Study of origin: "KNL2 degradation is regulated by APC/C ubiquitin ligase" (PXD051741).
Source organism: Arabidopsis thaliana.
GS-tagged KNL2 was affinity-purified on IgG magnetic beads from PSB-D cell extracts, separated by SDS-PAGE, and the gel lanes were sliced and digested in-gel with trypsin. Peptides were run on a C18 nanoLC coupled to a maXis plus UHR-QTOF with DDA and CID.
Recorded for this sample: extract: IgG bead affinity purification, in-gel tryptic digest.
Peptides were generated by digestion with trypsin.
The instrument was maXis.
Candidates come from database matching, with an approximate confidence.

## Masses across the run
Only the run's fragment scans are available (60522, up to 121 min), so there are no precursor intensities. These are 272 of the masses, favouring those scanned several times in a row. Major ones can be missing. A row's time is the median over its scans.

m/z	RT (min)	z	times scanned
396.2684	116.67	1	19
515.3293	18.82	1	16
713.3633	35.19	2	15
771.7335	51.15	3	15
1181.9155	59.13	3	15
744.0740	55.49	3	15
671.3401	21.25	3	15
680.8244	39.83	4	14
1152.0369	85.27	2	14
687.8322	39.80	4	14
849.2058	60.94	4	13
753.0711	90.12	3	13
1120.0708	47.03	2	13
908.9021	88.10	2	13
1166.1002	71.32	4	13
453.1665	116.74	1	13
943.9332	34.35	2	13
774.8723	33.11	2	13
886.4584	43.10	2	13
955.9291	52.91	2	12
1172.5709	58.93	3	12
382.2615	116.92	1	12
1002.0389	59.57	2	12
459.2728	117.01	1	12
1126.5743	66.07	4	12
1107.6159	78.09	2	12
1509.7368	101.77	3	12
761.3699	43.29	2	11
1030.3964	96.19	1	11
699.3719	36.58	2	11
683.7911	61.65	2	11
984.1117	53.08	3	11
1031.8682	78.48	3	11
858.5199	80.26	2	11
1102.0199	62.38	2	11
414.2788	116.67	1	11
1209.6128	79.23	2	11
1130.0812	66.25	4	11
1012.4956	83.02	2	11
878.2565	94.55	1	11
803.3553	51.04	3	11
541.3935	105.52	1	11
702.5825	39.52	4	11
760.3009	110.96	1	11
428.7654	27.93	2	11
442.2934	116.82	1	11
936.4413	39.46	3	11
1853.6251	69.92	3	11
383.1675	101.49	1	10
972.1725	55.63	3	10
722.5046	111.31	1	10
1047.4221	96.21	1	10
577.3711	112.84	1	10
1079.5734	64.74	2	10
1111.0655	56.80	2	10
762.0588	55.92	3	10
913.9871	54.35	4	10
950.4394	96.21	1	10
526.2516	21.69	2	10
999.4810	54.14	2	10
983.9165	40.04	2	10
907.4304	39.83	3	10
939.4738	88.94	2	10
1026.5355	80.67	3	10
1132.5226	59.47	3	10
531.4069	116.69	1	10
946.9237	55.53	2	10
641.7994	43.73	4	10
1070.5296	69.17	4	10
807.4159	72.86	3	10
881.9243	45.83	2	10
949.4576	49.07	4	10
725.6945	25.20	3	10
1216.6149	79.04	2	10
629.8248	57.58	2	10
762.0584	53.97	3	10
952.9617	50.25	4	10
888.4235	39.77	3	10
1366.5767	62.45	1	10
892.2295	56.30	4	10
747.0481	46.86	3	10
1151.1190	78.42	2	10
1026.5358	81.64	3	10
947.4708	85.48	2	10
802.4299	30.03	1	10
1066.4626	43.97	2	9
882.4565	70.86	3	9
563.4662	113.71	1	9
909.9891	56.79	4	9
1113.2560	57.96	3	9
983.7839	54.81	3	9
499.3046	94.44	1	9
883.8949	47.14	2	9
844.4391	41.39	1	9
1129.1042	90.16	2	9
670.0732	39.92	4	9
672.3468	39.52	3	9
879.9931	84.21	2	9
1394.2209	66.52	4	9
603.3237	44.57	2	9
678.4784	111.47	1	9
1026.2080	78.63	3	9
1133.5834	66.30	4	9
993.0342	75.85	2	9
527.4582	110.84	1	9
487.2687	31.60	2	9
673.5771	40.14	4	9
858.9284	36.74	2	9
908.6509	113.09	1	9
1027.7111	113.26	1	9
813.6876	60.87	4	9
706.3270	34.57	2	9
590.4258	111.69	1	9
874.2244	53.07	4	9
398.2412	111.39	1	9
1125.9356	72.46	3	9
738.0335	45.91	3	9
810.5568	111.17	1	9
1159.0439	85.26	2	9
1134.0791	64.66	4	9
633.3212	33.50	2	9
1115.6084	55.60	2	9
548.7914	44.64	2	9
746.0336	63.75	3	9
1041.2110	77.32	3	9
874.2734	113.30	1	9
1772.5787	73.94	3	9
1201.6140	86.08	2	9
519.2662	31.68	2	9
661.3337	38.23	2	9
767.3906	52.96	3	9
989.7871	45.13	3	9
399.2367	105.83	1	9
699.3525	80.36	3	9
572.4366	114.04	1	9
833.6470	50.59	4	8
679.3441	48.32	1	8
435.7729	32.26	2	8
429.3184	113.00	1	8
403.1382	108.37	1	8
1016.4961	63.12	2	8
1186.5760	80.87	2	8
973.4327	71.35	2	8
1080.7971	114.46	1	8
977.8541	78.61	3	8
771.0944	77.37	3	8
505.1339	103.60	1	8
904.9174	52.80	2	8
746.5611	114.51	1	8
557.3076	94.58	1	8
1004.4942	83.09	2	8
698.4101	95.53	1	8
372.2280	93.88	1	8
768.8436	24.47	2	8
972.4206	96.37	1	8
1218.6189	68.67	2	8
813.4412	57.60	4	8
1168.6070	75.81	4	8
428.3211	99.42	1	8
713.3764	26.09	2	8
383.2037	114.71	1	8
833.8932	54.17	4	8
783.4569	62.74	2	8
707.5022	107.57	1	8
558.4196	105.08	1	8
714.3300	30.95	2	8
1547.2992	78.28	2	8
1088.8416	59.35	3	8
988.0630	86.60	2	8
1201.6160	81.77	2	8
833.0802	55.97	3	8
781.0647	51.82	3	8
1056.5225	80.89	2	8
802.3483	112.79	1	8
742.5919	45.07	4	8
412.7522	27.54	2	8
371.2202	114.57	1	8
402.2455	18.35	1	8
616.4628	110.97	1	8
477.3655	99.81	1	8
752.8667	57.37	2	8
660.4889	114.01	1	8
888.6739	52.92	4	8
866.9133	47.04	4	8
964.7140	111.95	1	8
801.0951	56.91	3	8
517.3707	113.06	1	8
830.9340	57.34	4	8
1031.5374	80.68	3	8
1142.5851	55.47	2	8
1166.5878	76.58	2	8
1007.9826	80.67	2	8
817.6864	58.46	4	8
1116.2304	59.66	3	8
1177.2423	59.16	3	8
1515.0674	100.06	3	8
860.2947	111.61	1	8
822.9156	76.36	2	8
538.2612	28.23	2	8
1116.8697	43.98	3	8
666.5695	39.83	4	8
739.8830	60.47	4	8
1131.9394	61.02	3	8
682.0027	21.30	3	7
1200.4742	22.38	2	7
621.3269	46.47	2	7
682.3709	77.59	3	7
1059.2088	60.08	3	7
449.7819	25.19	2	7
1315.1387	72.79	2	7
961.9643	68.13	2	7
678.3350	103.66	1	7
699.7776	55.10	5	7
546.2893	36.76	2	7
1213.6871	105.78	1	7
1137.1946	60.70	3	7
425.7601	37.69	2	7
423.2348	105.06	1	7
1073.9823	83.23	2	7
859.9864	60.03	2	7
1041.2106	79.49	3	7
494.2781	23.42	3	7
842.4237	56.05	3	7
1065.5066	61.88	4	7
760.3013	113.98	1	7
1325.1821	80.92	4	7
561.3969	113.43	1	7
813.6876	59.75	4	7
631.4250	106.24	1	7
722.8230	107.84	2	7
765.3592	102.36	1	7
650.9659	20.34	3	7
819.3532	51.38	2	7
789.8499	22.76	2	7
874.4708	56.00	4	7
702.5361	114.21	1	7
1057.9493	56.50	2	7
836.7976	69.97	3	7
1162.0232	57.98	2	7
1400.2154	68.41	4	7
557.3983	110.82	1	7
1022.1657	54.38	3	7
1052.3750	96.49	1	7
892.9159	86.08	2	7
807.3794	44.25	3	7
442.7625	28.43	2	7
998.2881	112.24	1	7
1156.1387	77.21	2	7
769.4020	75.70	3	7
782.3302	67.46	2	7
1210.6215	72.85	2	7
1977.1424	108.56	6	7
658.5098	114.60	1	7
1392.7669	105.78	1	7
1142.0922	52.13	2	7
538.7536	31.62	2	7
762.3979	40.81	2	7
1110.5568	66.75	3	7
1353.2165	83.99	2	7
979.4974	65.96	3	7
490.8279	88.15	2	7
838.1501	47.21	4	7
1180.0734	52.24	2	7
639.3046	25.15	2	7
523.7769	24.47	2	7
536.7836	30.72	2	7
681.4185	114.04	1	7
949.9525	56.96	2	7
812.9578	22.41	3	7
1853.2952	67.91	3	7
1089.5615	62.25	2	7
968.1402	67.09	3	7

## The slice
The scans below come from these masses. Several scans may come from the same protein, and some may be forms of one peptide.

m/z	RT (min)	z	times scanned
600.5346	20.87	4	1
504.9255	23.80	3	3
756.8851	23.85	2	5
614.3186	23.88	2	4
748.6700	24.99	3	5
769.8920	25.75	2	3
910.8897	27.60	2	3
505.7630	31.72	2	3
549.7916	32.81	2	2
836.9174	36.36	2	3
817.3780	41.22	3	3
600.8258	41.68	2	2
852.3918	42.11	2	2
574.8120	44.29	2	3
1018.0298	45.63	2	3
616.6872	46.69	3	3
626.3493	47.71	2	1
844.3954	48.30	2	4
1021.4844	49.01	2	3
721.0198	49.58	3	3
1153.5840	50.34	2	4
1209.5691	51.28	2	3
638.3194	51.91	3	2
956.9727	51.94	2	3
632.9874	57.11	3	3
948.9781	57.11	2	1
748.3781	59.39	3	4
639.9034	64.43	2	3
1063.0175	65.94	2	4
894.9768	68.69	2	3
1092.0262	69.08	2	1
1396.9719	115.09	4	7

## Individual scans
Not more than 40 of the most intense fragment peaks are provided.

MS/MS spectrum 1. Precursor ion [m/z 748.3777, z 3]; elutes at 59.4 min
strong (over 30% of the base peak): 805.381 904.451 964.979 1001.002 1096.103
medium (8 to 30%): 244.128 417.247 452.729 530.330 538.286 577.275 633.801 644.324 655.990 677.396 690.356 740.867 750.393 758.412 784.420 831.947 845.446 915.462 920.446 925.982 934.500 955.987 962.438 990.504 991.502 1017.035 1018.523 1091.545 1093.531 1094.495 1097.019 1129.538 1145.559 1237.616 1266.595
Peptide: SGVATSFLTLHDTEVFYDLK
Confidence: high, 90%
Protein: DEAD-box ATP-dependent RNA helicase 21 (RH21, P93008)
Fragment annotation: b3 (244.128), y4 (538.286), y10(2+) (633.801), y12(2+) (740.867), y6 (784.420), y16(2+) (964.979), y17-H2O(2+) (991.502), y9 (1129.538), y10 (1266.595)

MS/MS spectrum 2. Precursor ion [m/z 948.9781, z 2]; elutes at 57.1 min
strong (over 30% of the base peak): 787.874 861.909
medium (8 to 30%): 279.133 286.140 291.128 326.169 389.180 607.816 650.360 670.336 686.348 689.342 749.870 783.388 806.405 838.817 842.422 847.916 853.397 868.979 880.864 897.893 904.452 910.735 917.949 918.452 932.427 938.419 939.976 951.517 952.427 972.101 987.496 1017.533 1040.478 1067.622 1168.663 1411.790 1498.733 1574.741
Peptide: GIDIPDVAHVINYDMPK
Confidence: high, 90%
Protein: DEAD-box ATP-dependent RNA helicase 21 (RH21, P93008)
Fragment annotation: b3 (286.140), y13(2+) (749.870), y14(2+) (806.405), p-H2O(2+) (939.976), b10 (1017.533), y13 (1498.733)

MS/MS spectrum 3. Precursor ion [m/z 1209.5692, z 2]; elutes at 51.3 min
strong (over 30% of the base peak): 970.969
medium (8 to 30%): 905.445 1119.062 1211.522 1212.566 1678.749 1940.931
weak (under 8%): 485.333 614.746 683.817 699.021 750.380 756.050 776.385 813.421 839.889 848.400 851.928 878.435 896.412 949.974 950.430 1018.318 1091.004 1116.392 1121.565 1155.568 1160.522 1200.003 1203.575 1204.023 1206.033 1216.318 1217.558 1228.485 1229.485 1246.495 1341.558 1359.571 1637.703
Peptide: LPPMSEENETEGPYAVVMAPTR
Confidence: low, 60%
Lower-ranked matches: anything else, low, 40%
Protein: DEAD-box ATP-dependent RNA helicase 21 (RH21, P93008), if the peptide is right
Fragment annotation: nothing assigned

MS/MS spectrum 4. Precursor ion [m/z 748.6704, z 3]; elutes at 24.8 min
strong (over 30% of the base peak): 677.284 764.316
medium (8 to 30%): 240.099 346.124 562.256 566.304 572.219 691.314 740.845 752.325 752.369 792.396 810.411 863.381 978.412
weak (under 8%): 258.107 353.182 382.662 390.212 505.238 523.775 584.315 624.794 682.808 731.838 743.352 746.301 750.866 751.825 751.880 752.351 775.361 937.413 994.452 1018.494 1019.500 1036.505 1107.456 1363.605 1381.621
Peptide: EQLGRPEPETEDVSN(deam)GDTNR
Confidence: very high, 99%
Protein: DEAD-box ATP-dependent RNA helicase 21 (RH21, P93008)
Fragment annotation: b2-H2O (240.099), b2 (258.107), int. TED (346.124), b3-H2O (353.182), y7(2+) (382.662), y3 (390.212), y4 (505.238), y5 (562.256), b5-H2O (566.304), int. PETED (572.219), b5 (584.315), b11-H2O(2+) (624.794), y6 (677.284), b12-NH3(2+) (682.808), b12(2+) (691.314), b13-H2O(2+) (731.838), b13(2+) (740.845), y7-H2O (746.301), y7 (764.316), b14-H2O(2+) (775.361), b7-H2O (792.396), b7 (810.411), y8 (863.381), y17(2+) (937.413), y9 (978.412), b9-H2O (1018.494), b9-H2O+i (1019.500), b9 (1036.505), y10 (1107.456), b12-H2O (1363.605), b12 (1381.621)

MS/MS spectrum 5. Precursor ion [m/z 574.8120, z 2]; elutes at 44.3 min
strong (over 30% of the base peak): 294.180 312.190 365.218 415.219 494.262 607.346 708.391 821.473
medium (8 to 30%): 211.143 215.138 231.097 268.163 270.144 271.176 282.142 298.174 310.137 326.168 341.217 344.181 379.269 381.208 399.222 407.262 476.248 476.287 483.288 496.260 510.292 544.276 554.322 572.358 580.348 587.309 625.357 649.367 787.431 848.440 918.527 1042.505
Peptide: ETPLTIEAFK
Confidence: very high, 99%
Protein: At5g13560 (At5g13560, Q8GY46)
Fragment annotation: int. PL (211.143), int. LT (215.138), b2 (231.097), y2 (294.180), b3-H2O (310.137), int. TPL (312.190), int. TIE-H2O (326.168), int. TIE (344.181), y3 (365.218), int. TIEA (415.219), y4-H2O (476.248), y4 (494.262), y9(2+) (510.292), int. PLTIE (554.322), y5 (607.346), int. PLTIEA (625.357), y6 (708.391), y7 (821.473), y8 (918.527)

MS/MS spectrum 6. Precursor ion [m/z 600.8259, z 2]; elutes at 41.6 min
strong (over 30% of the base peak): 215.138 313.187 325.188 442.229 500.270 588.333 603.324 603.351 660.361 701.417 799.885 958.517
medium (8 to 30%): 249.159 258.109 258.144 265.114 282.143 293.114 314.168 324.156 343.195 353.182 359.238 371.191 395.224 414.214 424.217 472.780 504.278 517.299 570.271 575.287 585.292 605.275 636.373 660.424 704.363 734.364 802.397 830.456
Peptide: ELGAEIAQLEK
Confidence: very high, 99%
Protein: At5g13560 (At5g13560, Q8GY46)
Fragment annotation: a2 (215.138), int. GAE (258.109), y2-H2O (258.144), b3-H2O (282.143), int. IAQ (313.187), int. AEI (314.168), a4 (343.195), b4-H2O (353.182), b4 (371.191), int. EIAQ (442.229), y4-NH3 (500.270), y4 (517.299), y5 (588.333), y6 (701.417), y7 (830.456), y9 (958.517)

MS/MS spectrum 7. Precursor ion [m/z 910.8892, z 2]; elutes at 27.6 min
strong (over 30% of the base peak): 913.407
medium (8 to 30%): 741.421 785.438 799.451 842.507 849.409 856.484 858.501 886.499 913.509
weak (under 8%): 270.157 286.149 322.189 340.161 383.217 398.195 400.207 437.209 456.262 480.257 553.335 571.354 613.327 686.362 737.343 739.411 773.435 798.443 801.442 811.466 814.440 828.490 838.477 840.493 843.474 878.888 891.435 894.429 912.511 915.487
Peptide: VREEAADTYDSFDM(ox)R
Confidence: low, 60%
Lower-ranked matches: anything else, low, 40%
Protein: DEAD-box ATP-dependent RNA helicase 21 (RH21, P93008), if the peptide is right
Fragment annotation: p-CH4SO(2+) (878.888)

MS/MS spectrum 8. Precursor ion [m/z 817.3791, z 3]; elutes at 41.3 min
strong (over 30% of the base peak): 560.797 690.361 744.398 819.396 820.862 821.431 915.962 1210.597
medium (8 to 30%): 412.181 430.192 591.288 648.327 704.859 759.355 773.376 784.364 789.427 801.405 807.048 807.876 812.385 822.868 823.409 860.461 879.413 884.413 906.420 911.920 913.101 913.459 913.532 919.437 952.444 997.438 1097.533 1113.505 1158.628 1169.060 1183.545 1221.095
Peptide: LPPM(ox)SEENETEGPYAVVM(ox)APTR
Confidence: low, 60%
Lower-ranked matches: anything else, low, 40%
Protein: DEAD-box ATP-dependent RNA helicase 21 (RH21, P93008), if the peptide is right
Fragment annotation: y10(2+) (560.797), y5 (591.288), y6 (690.361), y7 (789.427), y8 (860.461)

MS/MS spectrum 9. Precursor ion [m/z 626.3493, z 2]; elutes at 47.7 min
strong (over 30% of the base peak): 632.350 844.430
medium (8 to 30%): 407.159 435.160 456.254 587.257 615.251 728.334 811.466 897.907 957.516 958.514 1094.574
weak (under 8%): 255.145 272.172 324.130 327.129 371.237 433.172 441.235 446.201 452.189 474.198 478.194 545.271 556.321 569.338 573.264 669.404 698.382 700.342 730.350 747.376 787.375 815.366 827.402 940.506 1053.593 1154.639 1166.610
Peptide: PTLEIEIPSPR
Confidence: very high, 99%
Protein: At5g13560 (At5g13560, Q8GY46)
Fragment annotation: y2-NH3 (255.145), y2 (272.172), b4 (441.235), y4 (456.254), y5 (569.338), y6 (698.382), y7 (811.466), y8 (940.506), y9 (1053.593), y10 (1154.639)

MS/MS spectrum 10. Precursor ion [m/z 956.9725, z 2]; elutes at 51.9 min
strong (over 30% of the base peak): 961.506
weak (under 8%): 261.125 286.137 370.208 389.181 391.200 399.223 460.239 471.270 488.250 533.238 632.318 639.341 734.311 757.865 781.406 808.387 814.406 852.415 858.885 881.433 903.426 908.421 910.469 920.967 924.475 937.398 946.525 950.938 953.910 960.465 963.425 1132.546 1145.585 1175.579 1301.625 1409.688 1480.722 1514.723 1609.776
Relative to scan 2, this peptide measures about 15.99 Da heavier. Shared peaks include scan 2's b3. Moved by the same mass, divided by the ion's charge: scan 2's y13 to 1514.723, y13(2+) to 757.865, y14(2+) to 814.406.
Peptide: GIDIPDVAHVINYDM(ox)PK
Confidence: high, 90%
Protein: DEAD-box ATP-dependent RNA helicase 21 (RH21, P93008)
Fragment annotation: b3 (286.137), y3 (391.200), b4 (399.223), y13(2+) (757.865), b8 (781.406), y14(2+) (814.406), y9 (1132.546), y13 (1514.723), y14-H2O (1609.776)

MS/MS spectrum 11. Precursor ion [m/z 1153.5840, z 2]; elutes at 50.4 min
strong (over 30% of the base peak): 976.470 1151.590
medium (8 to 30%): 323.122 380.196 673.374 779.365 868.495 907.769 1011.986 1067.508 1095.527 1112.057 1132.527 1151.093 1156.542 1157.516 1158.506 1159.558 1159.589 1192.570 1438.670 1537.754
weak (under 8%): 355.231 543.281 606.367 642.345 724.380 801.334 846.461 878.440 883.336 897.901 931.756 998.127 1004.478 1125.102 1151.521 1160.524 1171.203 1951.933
Peptide: LIGAPPGYVGYEEGGQLTETVR
Confidence: high, 90%
Protein: Chaperone protein ClpB3, chloroplastic (CLPB3, Q9LF37)
Fragment annotation: b4 (355.231), b7 (606.367), y7 (846.461), b9 (868.495), y18(2+) (976.470), y19(2+) (1011.986), y13 (1438.670), y14 (1537.754), y18 (1951.933)

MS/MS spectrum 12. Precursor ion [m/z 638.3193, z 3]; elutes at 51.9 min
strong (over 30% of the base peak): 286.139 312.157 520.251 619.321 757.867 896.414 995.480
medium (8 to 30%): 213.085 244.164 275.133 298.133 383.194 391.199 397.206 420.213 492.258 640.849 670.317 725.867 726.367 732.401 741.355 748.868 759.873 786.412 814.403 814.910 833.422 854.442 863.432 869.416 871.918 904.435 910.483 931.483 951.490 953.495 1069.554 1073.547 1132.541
Same neutral mass as scan 10, at another charge and at about the same time. The peaks in common include that scan's b3, y3, y9, y13(2+) and y14(2+).
Peptide: GIDIPDVAHVINYDM(ox)PK
Confidence: very high, 99%
Protein: DEAD-box ATP-dependent RNA helicase 21 (RH21, P93008)
Fragment annotation: y2 (244.164), b3 (286.139), y3 (391.199), int. PDVAH (520.251), y13-CH4SO(2+) (725.867), y13-CH4SO(2+)+i (726.367), y13(2+) (757.867), y14(2+) (814.403), y14(2+)+i (814.910), y15(2+) (871.918), y7 (896.414), y8-CH4SO (931.483), y8 (995.480), y9 (1132.541)

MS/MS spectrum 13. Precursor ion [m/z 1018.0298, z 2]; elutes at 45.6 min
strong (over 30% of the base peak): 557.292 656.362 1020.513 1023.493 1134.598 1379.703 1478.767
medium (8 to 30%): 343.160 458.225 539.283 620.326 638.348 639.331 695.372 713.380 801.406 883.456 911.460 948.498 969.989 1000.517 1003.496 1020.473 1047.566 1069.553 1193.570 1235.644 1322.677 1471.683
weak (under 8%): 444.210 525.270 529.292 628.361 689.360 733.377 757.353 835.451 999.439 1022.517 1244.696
Peptide: TINEVVGSTSVNTLDSSIAK
Confidence: high, 90%
Protein: DEAD-box ATP-dependent RNA helicase 21 (RH21, P93008)
Fragment annotation: int. NEV (343.160), int. NTLD (444.210), b4 (458.225), b5-H2O (539.283), b5 (557.292), y6 (620.326), b6-H2O (638.348), b6-NH3 (639.331), b6 (656.362), b7-H2O (695.372), b7 (713.380), b9-H2O (883.456), y9 (948.498), y10 (1047.566), b11-H2O (1069.553), y11 (1134.598), y12 (1235.644), y13 (1322.677), y14 (1379.703), y15 (1478.767)

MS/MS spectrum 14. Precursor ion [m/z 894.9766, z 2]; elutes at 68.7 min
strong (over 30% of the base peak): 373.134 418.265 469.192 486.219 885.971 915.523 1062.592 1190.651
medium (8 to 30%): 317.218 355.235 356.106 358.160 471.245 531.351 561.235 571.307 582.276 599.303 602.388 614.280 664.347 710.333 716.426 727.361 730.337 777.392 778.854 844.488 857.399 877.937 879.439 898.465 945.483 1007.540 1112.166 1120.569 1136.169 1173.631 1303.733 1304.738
Peptide: QDELLQFAQNAITGLK
Confidence: very high, 99%
Protein: At5g13560 (At5g13560, Q8GY46)
Fragment annotation: y3 (317.218), int. LLQ (355.235), b3-NH3 (356.106), int. DEL (358.160), b3 (373.134), y4 (418.265), b4-NH3 (469.192), int. DELL (471.245), b4 (486.219), y5 (531.351), a5 (571.307), b5-NH3 (582.276), b5 (599.303), y6 (602.388), b6-NH3 (710.333), y7 (716.426), b6 (727.361), y8 (844.488), b7-NH3 (857.399), p-H2O(2+) (885.971), y9 (915.523), y10 (1062.592), y11-NH3 (1173.631), y11 (1190.651), y12 (1303.733), y12+i (1304.738)

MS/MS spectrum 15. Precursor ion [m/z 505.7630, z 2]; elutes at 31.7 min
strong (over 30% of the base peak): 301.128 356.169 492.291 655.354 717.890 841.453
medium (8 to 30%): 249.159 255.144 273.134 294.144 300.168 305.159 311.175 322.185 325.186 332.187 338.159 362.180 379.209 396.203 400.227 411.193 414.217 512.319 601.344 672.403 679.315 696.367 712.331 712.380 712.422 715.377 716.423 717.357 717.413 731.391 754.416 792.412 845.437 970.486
Peptide: FAHYLGFR
Confidence: very high, 99%
Protein: DEAD-box ATP-dependent RNA helicase 21 (RH21, P93008)
Fragment annotation: y2-NH3 (305.159), y2 (322.185), b3-H2O (338.159), b3 (356.169), y3-NH3 (362.180), y3 (379.209), y4 (492.291), y5 (655.354), y6 (792.412)

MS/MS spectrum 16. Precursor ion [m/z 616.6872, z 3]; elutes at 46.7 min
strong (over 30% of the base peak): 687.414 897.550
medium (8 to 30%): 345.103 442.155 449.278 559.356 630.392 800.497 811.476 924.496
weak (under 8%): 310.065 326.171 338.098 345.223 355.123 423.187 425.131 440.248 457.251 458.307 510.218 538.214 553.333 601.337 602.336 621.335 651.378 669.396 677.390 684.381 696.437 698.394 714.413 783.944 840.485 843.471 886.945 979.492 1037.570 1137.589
Peptide: KPSPIQMAAIPLGLQQR
Confidence: high, 90%
Protein: DEAD-box ATP-dependent RNA helicase 21 (RH21, P93008)
Fragment annotation: y5 (601.337), b6 (651.378), y6 (714.413), y7 (811.476), b9 (924.496), b10 (1037.570)

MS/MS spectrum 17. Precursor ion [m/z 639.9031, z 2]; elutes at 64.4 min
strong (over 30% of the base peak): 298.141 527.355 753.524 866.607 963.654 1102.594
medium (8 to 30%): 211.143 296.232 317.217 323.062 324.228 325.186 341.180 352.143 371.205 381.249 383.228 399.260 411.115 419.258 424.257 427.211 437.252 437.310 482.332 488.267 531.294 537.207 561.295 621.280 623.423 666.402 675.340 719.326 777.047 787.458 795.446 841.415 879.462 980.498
Peptide: ESVPLIIPLLGK
Confidence: high, 90%
Protein: Dynamin-like protein ARC5 (ARC5, Q84N64)
Fragment annotation: b3-H2O (298.141), y3 (317.217), int. PLI (324.228), int. PLLG (381.249), int. PLII (437.310), y9(2+) (482.332), y5 (527.355), y7 (753.524), y8 (866.607), y9 (963.654)

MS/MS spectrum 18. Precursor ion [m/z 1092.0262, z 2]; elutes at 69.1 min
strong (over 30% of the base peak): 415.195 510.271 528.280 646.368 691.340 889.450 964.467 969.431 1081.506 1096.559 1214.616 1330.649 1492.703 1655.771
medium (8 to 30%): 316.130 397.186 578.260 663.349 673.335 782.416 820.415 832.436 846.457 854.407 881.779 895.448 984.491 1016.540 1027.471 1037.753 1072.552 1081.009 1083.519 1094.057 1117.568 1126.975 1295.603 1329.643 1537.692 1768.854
Peptide: EWVLYYDPDIGGEPLNFR
Confidence: very high, 99%
Protein: At5g13560 (At5g13560, Q8GY46)
Fragment annotation: b2 (316.130), b3-H2O (397.186), b3 (415.195), b4-H2O (510.271), b4 (528.280), y5 (646.368), a5 (663.349), b5-H2O (673.335), b5 (691.340), y7 (832.436), b6 (854.407), y8 (889.450), b7 (969.431), p-NH3(2+) (1083.519), y10 (1117.568), y11 (1214.616), y12 (1329.643), y13 (1492.703), b13 (1537.692), y14 (1655.771), y15 (1768.854)

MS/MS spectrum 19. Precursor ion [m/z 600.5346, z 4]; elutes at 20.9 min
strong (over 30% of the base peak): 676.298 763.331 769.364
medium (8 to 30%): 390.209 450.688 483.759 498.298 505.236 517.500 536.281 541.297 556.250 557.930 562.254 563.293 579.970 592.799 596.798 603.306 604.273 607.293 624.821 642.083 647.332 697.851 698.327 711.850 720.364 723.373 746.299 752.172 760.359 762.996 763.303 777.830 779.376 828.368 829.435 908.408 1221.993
Relative to scan 4, this peptide measures about 155.12 Da heavier. Shared peaks include that scan's y3, y4 and y5.
Peptide: REQLGRPEPETEDVSNGDTNR
Confidence: very high, 99%
Protein: DEAD-box ATP-dependent RNA helicase 21 (RH21, P93008)
Fragment annotation: y3 (390.209), b8(2+) (483.759), y4 (505.236), y5 (562.254), b11(2+) (647.332), y6 (676.298), b12(2+) (711.850), y7-NH3 (746.299), b13-H2O(2+) (760.359), y7 (763.331), b13(2+) (769.364), y16(2+) (908.408)

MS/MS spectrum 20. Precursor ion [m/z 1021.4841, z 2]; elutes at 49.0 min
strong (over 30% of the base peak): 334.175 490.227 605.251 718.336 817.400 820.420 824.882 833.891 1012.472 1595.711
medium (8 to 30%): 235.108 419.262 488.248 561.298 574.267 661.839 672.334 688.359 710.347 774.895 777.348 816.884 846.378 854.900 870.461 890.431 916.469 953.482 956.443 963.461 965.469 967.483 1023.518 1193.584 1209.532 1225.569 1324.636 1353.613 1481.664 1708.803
Peptide: YAVLNQC(cam)NYVVLDEADR
Confidence: very high, 99%
Protein: DEAD-box ATP-dependent RNA helicase 21 (RH21, P93008)
Fragment annotation: b2 (235.108), b3 (334.175), y4 (490.227), b5 (561.298), y5 (605.251), b6-NH3 (672.334), y6 (718.336), y7 (817.400), y14-NH3(2+) (846.378), y14(2+) (854.900), y8 (916.469), p-H2O(2+) (1012.472), y10 (1193.584), b10 (1225.569), b11 (1324.636), y11 (1353.613), y12 (1481.664), y13 (1595.711), y14 (1708.803)

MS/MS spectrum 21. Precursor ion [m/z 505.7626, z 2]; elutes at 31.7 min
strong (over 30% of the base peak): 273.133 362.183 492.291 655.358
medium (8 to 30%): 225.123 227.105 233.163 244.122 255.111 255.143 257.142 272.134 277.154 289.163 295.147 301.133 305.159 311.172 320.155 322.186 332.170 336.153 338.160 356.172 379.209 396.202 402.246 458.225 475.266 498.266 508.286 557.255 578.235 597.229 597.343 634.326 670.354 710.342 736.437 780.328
Same precursor as scan 15 and at about the same time. The peaks in common include that scan's b3, y2, y3, y4 and y5.
Peptide: FAHYLGFR
Confidence: very high, 99%
Protein: DEAD-box ATP-dependent RNA helicase 21 (RH21, P93008)
Fragment annotation: y2-NH3 (305.159), y2 (322.186), b3-H2O (338.160), b3 (356.172), y3-NH3 (362.183), y3 (379.209), y4-NH3 (475.266), y4 (492.291), y5 (655.358)

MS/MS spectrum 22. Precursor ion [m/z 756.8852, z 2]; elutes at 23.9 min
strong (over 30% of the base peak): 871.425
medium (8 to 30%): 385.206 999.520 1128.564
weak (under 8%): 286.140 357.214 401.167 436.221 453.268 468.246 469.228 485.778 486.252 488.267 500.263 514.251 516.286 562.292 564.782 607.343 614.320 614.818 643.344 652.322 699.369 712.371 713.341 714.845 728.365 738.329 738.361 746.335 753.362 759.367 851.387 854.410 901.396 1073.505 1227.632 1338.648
Peptide: DGIVEKPEEAAAQR
Confidence: very high, 99%
Protein: DEAD-box ATP-dependent RNA helicase 21 (RH21, P93008)
Fragment annotation: b3 (286.140), a4 (357.214), b4 (385.206), int. EEAA (401.167), y8(2+) (436.221), a5 (486.252), y9(2+) (500.263), b5 (514.251), y5 (516.286), y10(2+) (564.782), y11(2+) (614.320), y11(2+)+i (614.818), y13(2+) (699.369), y8 (871.425), y9 (999.520), y10 (1128.564), y11 (1227.632), b13 (1338.648)

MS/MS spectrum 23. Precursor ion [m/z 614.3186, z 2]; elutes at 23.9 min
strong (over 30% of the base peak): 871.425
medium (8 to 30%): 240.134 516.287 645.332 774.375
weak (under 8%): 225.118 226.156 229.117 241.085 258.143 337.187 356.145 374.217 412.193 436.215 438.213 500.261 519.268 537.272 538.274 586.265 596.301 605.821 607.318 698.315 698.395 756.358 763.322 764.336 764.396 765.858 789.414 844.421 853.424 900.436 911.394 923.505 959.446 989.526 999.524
Relative to scan 22, the neutral mass is about 285.13 Da lighter. The peaks in common include scan 22's y5, y8, y8(2+), y9 and y9(2+). Moved by the same mass: that scan's b5 to 229.117 (b2 here).
Peptide: VEKPEEAAAQR
Confidence: very high, 99%
Protein: DEAD-box ATP-dependent RNA helicase 21 (RH21, P93008)
Fragment annotation: int. KP (226.156), b2 (229.117), int. EK-H2O (240.134), int. EK (258.143), int. PEE (356.145), y3 (374.217), y8(2+) (436.215), y9(2+) (500.261), y5 (516.287), y6 (645.332), y7-H2O (756.358), y7 (774.375), y8-H2O (853.424), y8 (871.425), y9 (999.524)

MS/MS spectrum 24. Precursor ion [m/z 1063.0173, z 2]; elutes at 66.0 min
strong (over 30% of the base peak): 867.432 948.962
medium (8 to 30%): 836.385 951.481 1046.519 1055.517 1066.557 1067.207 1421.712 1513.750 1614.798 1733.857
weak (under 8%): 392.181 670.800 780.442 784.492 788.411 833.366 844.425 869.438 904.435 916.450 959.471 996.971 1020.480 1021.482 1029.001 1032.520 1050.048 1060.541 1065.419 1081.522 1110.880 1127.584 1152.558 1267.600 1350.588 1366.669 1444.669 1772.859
Peptide: DLYPSQEDLLYEEELLR
Confidence: high, 90%
Protein: Uncharacterized protein (At5g28740, A0A178ULT4)
Fragment annotation: b3 (392.181), y6 (788.411), b7 (833.366), y14(2+) (867.432), y15(2+) (948.962), y7 (951.481), y11 (1421.712), y14 (1733.857)

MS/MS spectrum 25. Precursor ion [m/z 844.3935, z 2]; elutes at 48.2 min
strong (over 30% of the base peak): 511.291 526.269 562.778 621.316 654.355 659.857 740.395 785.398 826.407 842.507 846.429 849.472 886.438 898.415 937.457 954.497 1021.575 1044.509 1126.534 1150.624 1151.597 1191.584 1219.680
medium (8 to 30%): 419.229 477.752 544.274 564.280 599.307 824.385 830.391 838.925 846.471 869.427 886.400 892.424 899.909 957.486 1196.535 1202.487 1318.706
Peptide: TTYMFSATMPPGVER
Confidence: high, 90%
Protein: DEAD-box ATP-dependent RNA helicase 21 (RH21, P93008)
Fragment annotation: y6 (654.355), y7 (785.398), y8-NH3 (869.427), y8 (886.438), y9 (957.486), y10 (1044.509), y11 (1191.584)

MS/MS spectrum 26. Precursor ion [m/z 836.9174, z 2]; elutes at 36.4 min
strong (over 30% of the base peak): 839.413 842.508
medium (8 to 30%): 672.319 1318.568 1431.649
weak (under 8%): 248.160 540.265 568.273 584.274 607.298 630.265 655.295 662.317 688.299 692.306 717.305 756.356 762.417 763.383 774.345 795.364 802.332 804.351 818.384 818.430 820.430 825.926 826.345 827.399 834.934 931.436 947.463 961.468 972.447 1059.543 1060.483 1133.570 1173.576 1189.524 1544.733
Peptide: KILEEEYIDYETK
Confidence: very high, 99%
Protein: At5g13560 (At5g13560, Q8GY46)
Fragment annotation: y2 (248.160), y4 (540.265), y5 (655.295), y7 (931.436), y8 (1060.483), b9 (1133.570), y9 (1189.524), y10 (1318.568), y11 (1431.649), y12 (1544.733)

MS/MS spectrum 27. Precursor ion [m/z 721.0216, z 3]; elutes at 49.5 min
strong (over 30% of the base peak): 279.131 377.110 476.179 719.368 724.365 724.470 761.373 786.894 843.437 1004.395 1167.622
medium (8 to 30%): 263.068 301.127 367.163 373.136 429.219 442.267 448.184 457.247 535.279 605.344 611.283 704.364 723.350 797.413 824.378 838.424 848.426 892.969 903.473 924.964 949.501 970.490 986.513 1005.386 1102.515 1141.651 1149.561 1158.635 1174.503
Peptide: DM(ox)NVLYQNPHEAQLLFGR
Confidence: high, 90%
Protein: DEAD-box ATP-dependent RNA helicase 21 (RH21, P93008)
Fragment annotation: b2 (263.068), b3 (377.110), a4 (448.184), b4 (476.179), y13(2+) (786.894), y14(2+) (843.437), y15(2+) (892.969), y10 (1167.622)

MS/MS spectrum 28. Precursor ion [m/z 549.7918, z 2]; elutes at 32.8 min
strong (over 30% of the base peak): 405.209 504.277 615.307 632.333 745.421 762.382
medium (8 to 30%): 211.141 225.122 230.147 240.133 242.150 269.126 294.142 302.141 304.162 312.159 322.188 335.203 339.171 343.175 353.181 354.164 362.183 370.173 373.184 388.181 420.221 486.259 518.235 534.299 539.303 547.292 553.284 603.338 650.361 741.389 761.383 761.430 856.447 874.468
Peptide: (pyro)-QIELEEARK
Confidence: high, 90%
Protein: Pre-mRNA-splicing factor SLU7-A (SMP1, Q9SHY8)
Fragment annotation: b2 (225.122), b3 (354.164), y4-NH3 (486.259), y5-NH3 (615.307), y5 (632.333), y6 (745.421), y7-H2O (856.447), y7 (874.468)

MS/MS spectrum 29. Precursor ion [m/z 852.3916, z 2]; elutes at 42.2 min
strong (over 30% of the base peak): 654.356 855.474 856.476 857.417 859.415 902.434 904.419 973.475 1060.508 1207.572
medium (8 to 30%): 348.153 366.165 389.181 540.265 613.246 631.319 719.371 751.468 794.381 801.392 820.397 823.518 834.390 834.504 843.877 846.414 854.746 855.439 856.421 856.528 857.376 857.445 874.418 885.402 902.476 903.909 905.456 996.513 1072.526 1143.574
Against scan 25, this peptide measures about 16.00 Da heavier. Shared peaks include that scan's y6. Shifted by that mass: that scan's y7 to 801.392, y8 to 902.434, y9 to 973.475, y10 to 1060.508, y11 to 1207.572.
Peptide: TTYMFSATM(ox)PPGVER
Confidence: very high, 99%
Protein: DEAD-box ATP-dependent RNA helicase 21 (RH21, P93008)
Fragment annotation: b3-H2O (348.153), b3 (366.165), y6 (654.356), y7 (801.392), p-CH4SO(2+) (820.397), p-NH3(2+) (843.877), y8 (902.434), y9 (973.475), y10-CH4SO (996.513), y10 (1060.508), y11-CH4SO (1143.574), y11 (1207.572)

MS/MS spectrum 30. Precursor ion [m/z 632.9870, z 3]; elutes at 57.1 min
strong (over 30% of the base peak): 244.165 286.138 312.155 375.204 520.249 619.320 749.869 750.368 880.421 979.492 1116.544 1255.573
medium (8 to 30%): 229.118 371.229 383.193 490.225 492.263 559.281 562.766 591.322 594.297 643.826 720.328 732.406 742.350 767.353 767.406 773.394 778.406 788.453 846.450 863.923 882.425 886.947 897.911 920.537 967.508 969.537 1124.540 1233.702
Relative to scan 10, the neutral mass is about 15.99 Da lighter. Shared peaks include that scan's b3. Moved by the same mass, divided by the ion's charge: scan 10's y3 to 375.204, y9 to 1116.544, y13(2+) to 749.869.
Peptide: GIDIPDVAHVINYDMPK
Confidence: very high, 99%
Protein: DEAD-box ATP-dependent RNA helicase 21 (RH21, P93008)
Fragment annotation: int. ID (229.118), y2 (244.165), b3 (286.138), int. PDV (312.155), y3 (375.204), int. PDVA (383.193), y4 (490.225), int. PDVAH (520.249), y10(2+) (594.297), int. PDVAHV (619.320), y11(2+) (643.826), y13(2+) (749.869), y13(2+)+i (750.368), y15(2+) (863.923), y7 (880.421), y8 (979.492), y9 (1116.544)

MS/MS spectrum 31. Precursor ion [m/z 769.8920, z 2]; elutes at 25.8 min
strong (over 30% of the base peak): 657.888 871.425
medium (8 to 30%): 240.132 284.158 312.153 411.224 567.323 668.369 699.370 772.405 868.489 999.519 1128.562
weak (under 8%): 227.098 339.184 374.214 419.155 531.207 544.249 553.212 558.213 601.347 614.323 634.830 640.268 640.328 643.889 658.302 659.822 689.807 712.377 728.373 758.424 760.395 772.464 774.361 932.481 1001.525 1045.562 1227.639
Relative to scan 22, this peptide measures about 26.01 Da heavier. Shared peaks include that scan's y8, y9, y10, y11, y11(2+) and y13(2+). Moved by the same mass: that scan's b3 to 312.153, b4 to 411.224.
Peptide: (+26)-DGIVEKPEEAAAQR
Confidence: moderate, 70%
Lower-ranked matches: anything else, very low, 30%
Protein: DEAD-box ATP-dependent RNA helicase 21 (RH21, P93008), if the peptide is right
Fragment annotation: a3 (284.158), b3 (312.153), y3 (374.214), b4 (411.224), y11(2+) (614.323), b6 (668.369), y13(2+) (699.370), y7 (774.361), y8 (871.425), y9 (999.519), y10 (1128.562), y11 (1227.639)

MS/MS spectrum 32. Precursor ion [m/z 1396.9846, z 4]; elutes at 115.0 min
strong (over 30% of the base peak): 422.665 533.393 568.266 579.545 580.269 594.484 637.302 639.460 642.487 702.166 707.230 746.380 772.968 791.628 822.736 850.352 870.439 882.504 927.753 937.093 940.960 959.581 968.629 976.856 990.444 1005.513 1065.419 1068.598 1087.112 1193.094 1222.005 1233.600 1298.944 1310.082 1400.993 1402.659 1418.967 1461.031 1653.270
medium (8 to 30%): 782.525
Peptide: no reliable match

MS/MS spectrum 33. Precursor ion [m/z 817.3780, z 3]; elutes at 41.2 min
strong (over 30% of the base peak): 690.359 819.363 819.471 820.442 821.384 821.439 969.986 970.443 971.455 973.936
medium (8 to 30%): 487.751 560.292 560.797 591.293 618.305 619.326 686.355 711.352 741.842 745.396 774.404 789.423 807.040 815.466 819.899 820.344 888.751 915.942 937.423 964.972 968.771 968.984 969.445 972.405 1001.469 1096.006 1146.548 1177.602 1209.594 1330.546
Peptide: LPPM(ox)SEENETEGPYAVVM(ox)APTR
Confidence: low, 60%
Lower-ranked matches: anything else, low, 40%
Protein: DEAD-box ATP-dependent RNA helicase 21 (RH21, P93008), if the peptide is right
Fragment annotation: y10(2+) (560.797), y5 (591.293), y6 (690.359), y7 (789.423), y11 (1177.602), b12 (1330.546)

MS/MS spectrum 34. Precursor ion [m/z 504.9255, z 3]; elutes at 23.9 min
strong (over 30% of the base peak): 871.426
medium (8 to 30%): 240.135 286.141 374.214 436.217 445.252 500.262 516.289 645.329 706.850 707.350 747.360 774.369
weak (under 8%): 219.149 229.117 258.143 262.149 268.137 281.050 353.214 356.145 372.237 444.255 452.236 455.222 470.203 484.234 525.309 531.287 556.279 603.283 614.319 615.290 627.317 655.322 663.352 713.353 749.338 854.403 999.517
The same neutral mass as scan 22, in a different charge state and at about the same time. Shared peaks include scan 22's b3, y5, y8, y8(2+), y9, y9(2+) and y11(2+).
Peptide: DGIVEKPEEAAAQR
Confidence: very high, 99%
Protein: DEAD-box ATP-dependent RNA helicase 21 (RH21, P93008)
Fragment annotation: int. VE (229.117), a3 (258.143), b3 (286.141), int. PEE (356.145), y3 (374.214), y8(2+) (436.217), y4 (445.252), y9(2+) (500.262), y5 (516.289), y11(2+) (614.319), y6-H2O (627.317), y6 (645.329), y7 (774.369), y8-NH3 (854.403), y8 (871.426), y9 (999.517)

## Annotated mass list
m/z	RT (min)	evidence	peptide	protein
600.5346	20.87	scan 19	REQLGRPEPETEDVSNGDTNR	RH21
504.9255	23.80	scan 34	DGIVEKPEEAAAQR	RH21
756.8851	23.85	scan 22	DGIVEKPEEAAAQR	RH21
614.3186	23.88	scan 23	VEKPEEAAAQR	RH21
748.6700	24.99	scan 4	EQLGRPEPETEDVSN(deam)GDTNR	RH21
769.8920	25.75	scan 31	(+26)-DGIVEKPEEAAAQR (uncertain)	RH21, if the peptide is right
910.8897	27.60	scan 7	VREEAADTYDSFDM(ox)R (uncertain)	RH21, if the peptide is right
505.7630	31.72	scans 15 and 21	FAHYLGFR	RH21
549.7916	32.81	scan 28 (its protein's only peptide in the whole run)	(pyro)-QIELEEARK	SMP1 (rests on one peptide)
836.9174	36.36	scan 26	KILEEEYIDYETK	At5g13560 (Q8GY46)
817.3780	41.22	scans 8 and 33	LPPM(ox)SEENETEGPYAVVM(ox)APTR (uncertain)	RH21, if the peptide is right
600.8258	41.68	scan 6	ELGAEIAQLEK	At5g13560 (Q8GY46)
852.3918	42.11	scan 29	TTYMFSATM(ox)PPGVER	RH21
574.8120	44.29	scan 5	ETPLTIEAFK	At5g13560 (Q8GY46)
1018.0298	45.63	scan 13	TINEVVGSTSVNTLDSSIAK	RH21
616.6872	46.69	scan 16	KPSPIQMAAIPLGLQQR	RH21
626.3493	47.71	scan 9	PTLEIEIPSPR	At5g13560 (Q8GY46)
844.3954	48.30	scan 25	TTYMFSATMPPGVER	RH21
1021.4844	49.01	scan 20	YAVLNQC(cam)NYVVLDEADR	RH21
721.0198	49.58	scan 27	DM(ox)NVLYQNPHEAQLLFGR	RH21
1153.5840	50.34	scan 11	LIGAPPGYVGYEEGGQLTETVR	CLPB3
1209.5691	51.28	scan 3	LPPMSEENETEGPYAVVMAPTR (uncertain)	RH21, if the peptide is right
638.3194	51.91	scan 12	GIDIPDVAHVINYDM(ox)PK	RH21
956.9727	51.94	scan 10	GIDIPDVAHVINYDM(ox)PK	RH21
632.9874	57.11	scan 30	GIDIPDVAHVINYDMPK	RH21
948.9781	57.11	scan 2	GIDIPDVAHVINYDMPK	RH21
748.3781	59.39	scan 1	SGVATSFLTLHDTEVFYDLK	RH21
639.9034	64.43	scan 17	ESVPLIIPLLGK	ARC5
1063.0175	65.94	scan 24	DLYPSQEDLLYEEELLR	Uncharacterized protein (A0A178ULT4)
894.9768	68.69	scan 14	QDELLQFAQNAITGLK	At5g13560 (Q8GY46)
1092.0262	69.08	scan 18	EWVLYYDPDIGGEPLNFR	At5g13560 (Q8GY46)
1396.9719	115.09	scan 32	no label	-

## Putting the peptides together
- Scans 1, 2, 4, 10, 12, 13, 15, 16, 19, 20, 21, 22, 23, 25, 27, 29, 30 and 34: 12 peptides of DEAD-box ATP-dependent RNA helicase 21 (RH21, P93008). These scans cover residues 4-23, 52-72, 199-216, 246-259, 335-351, 412-419, 458-474, 513-527, 639-655 and 673-692 of its 733 residues. Scans 3, 7, 8, 31 and 33 may belong here too.
- Scans 5, 6, 9, 14, 18 and 26: 6 peptides of At5g13560 (At5g13560, Q8GY46). These scans cover residues 119-136, 205-220, 258-267, 350-360, 515-527 and 577-587 of its 679 residues.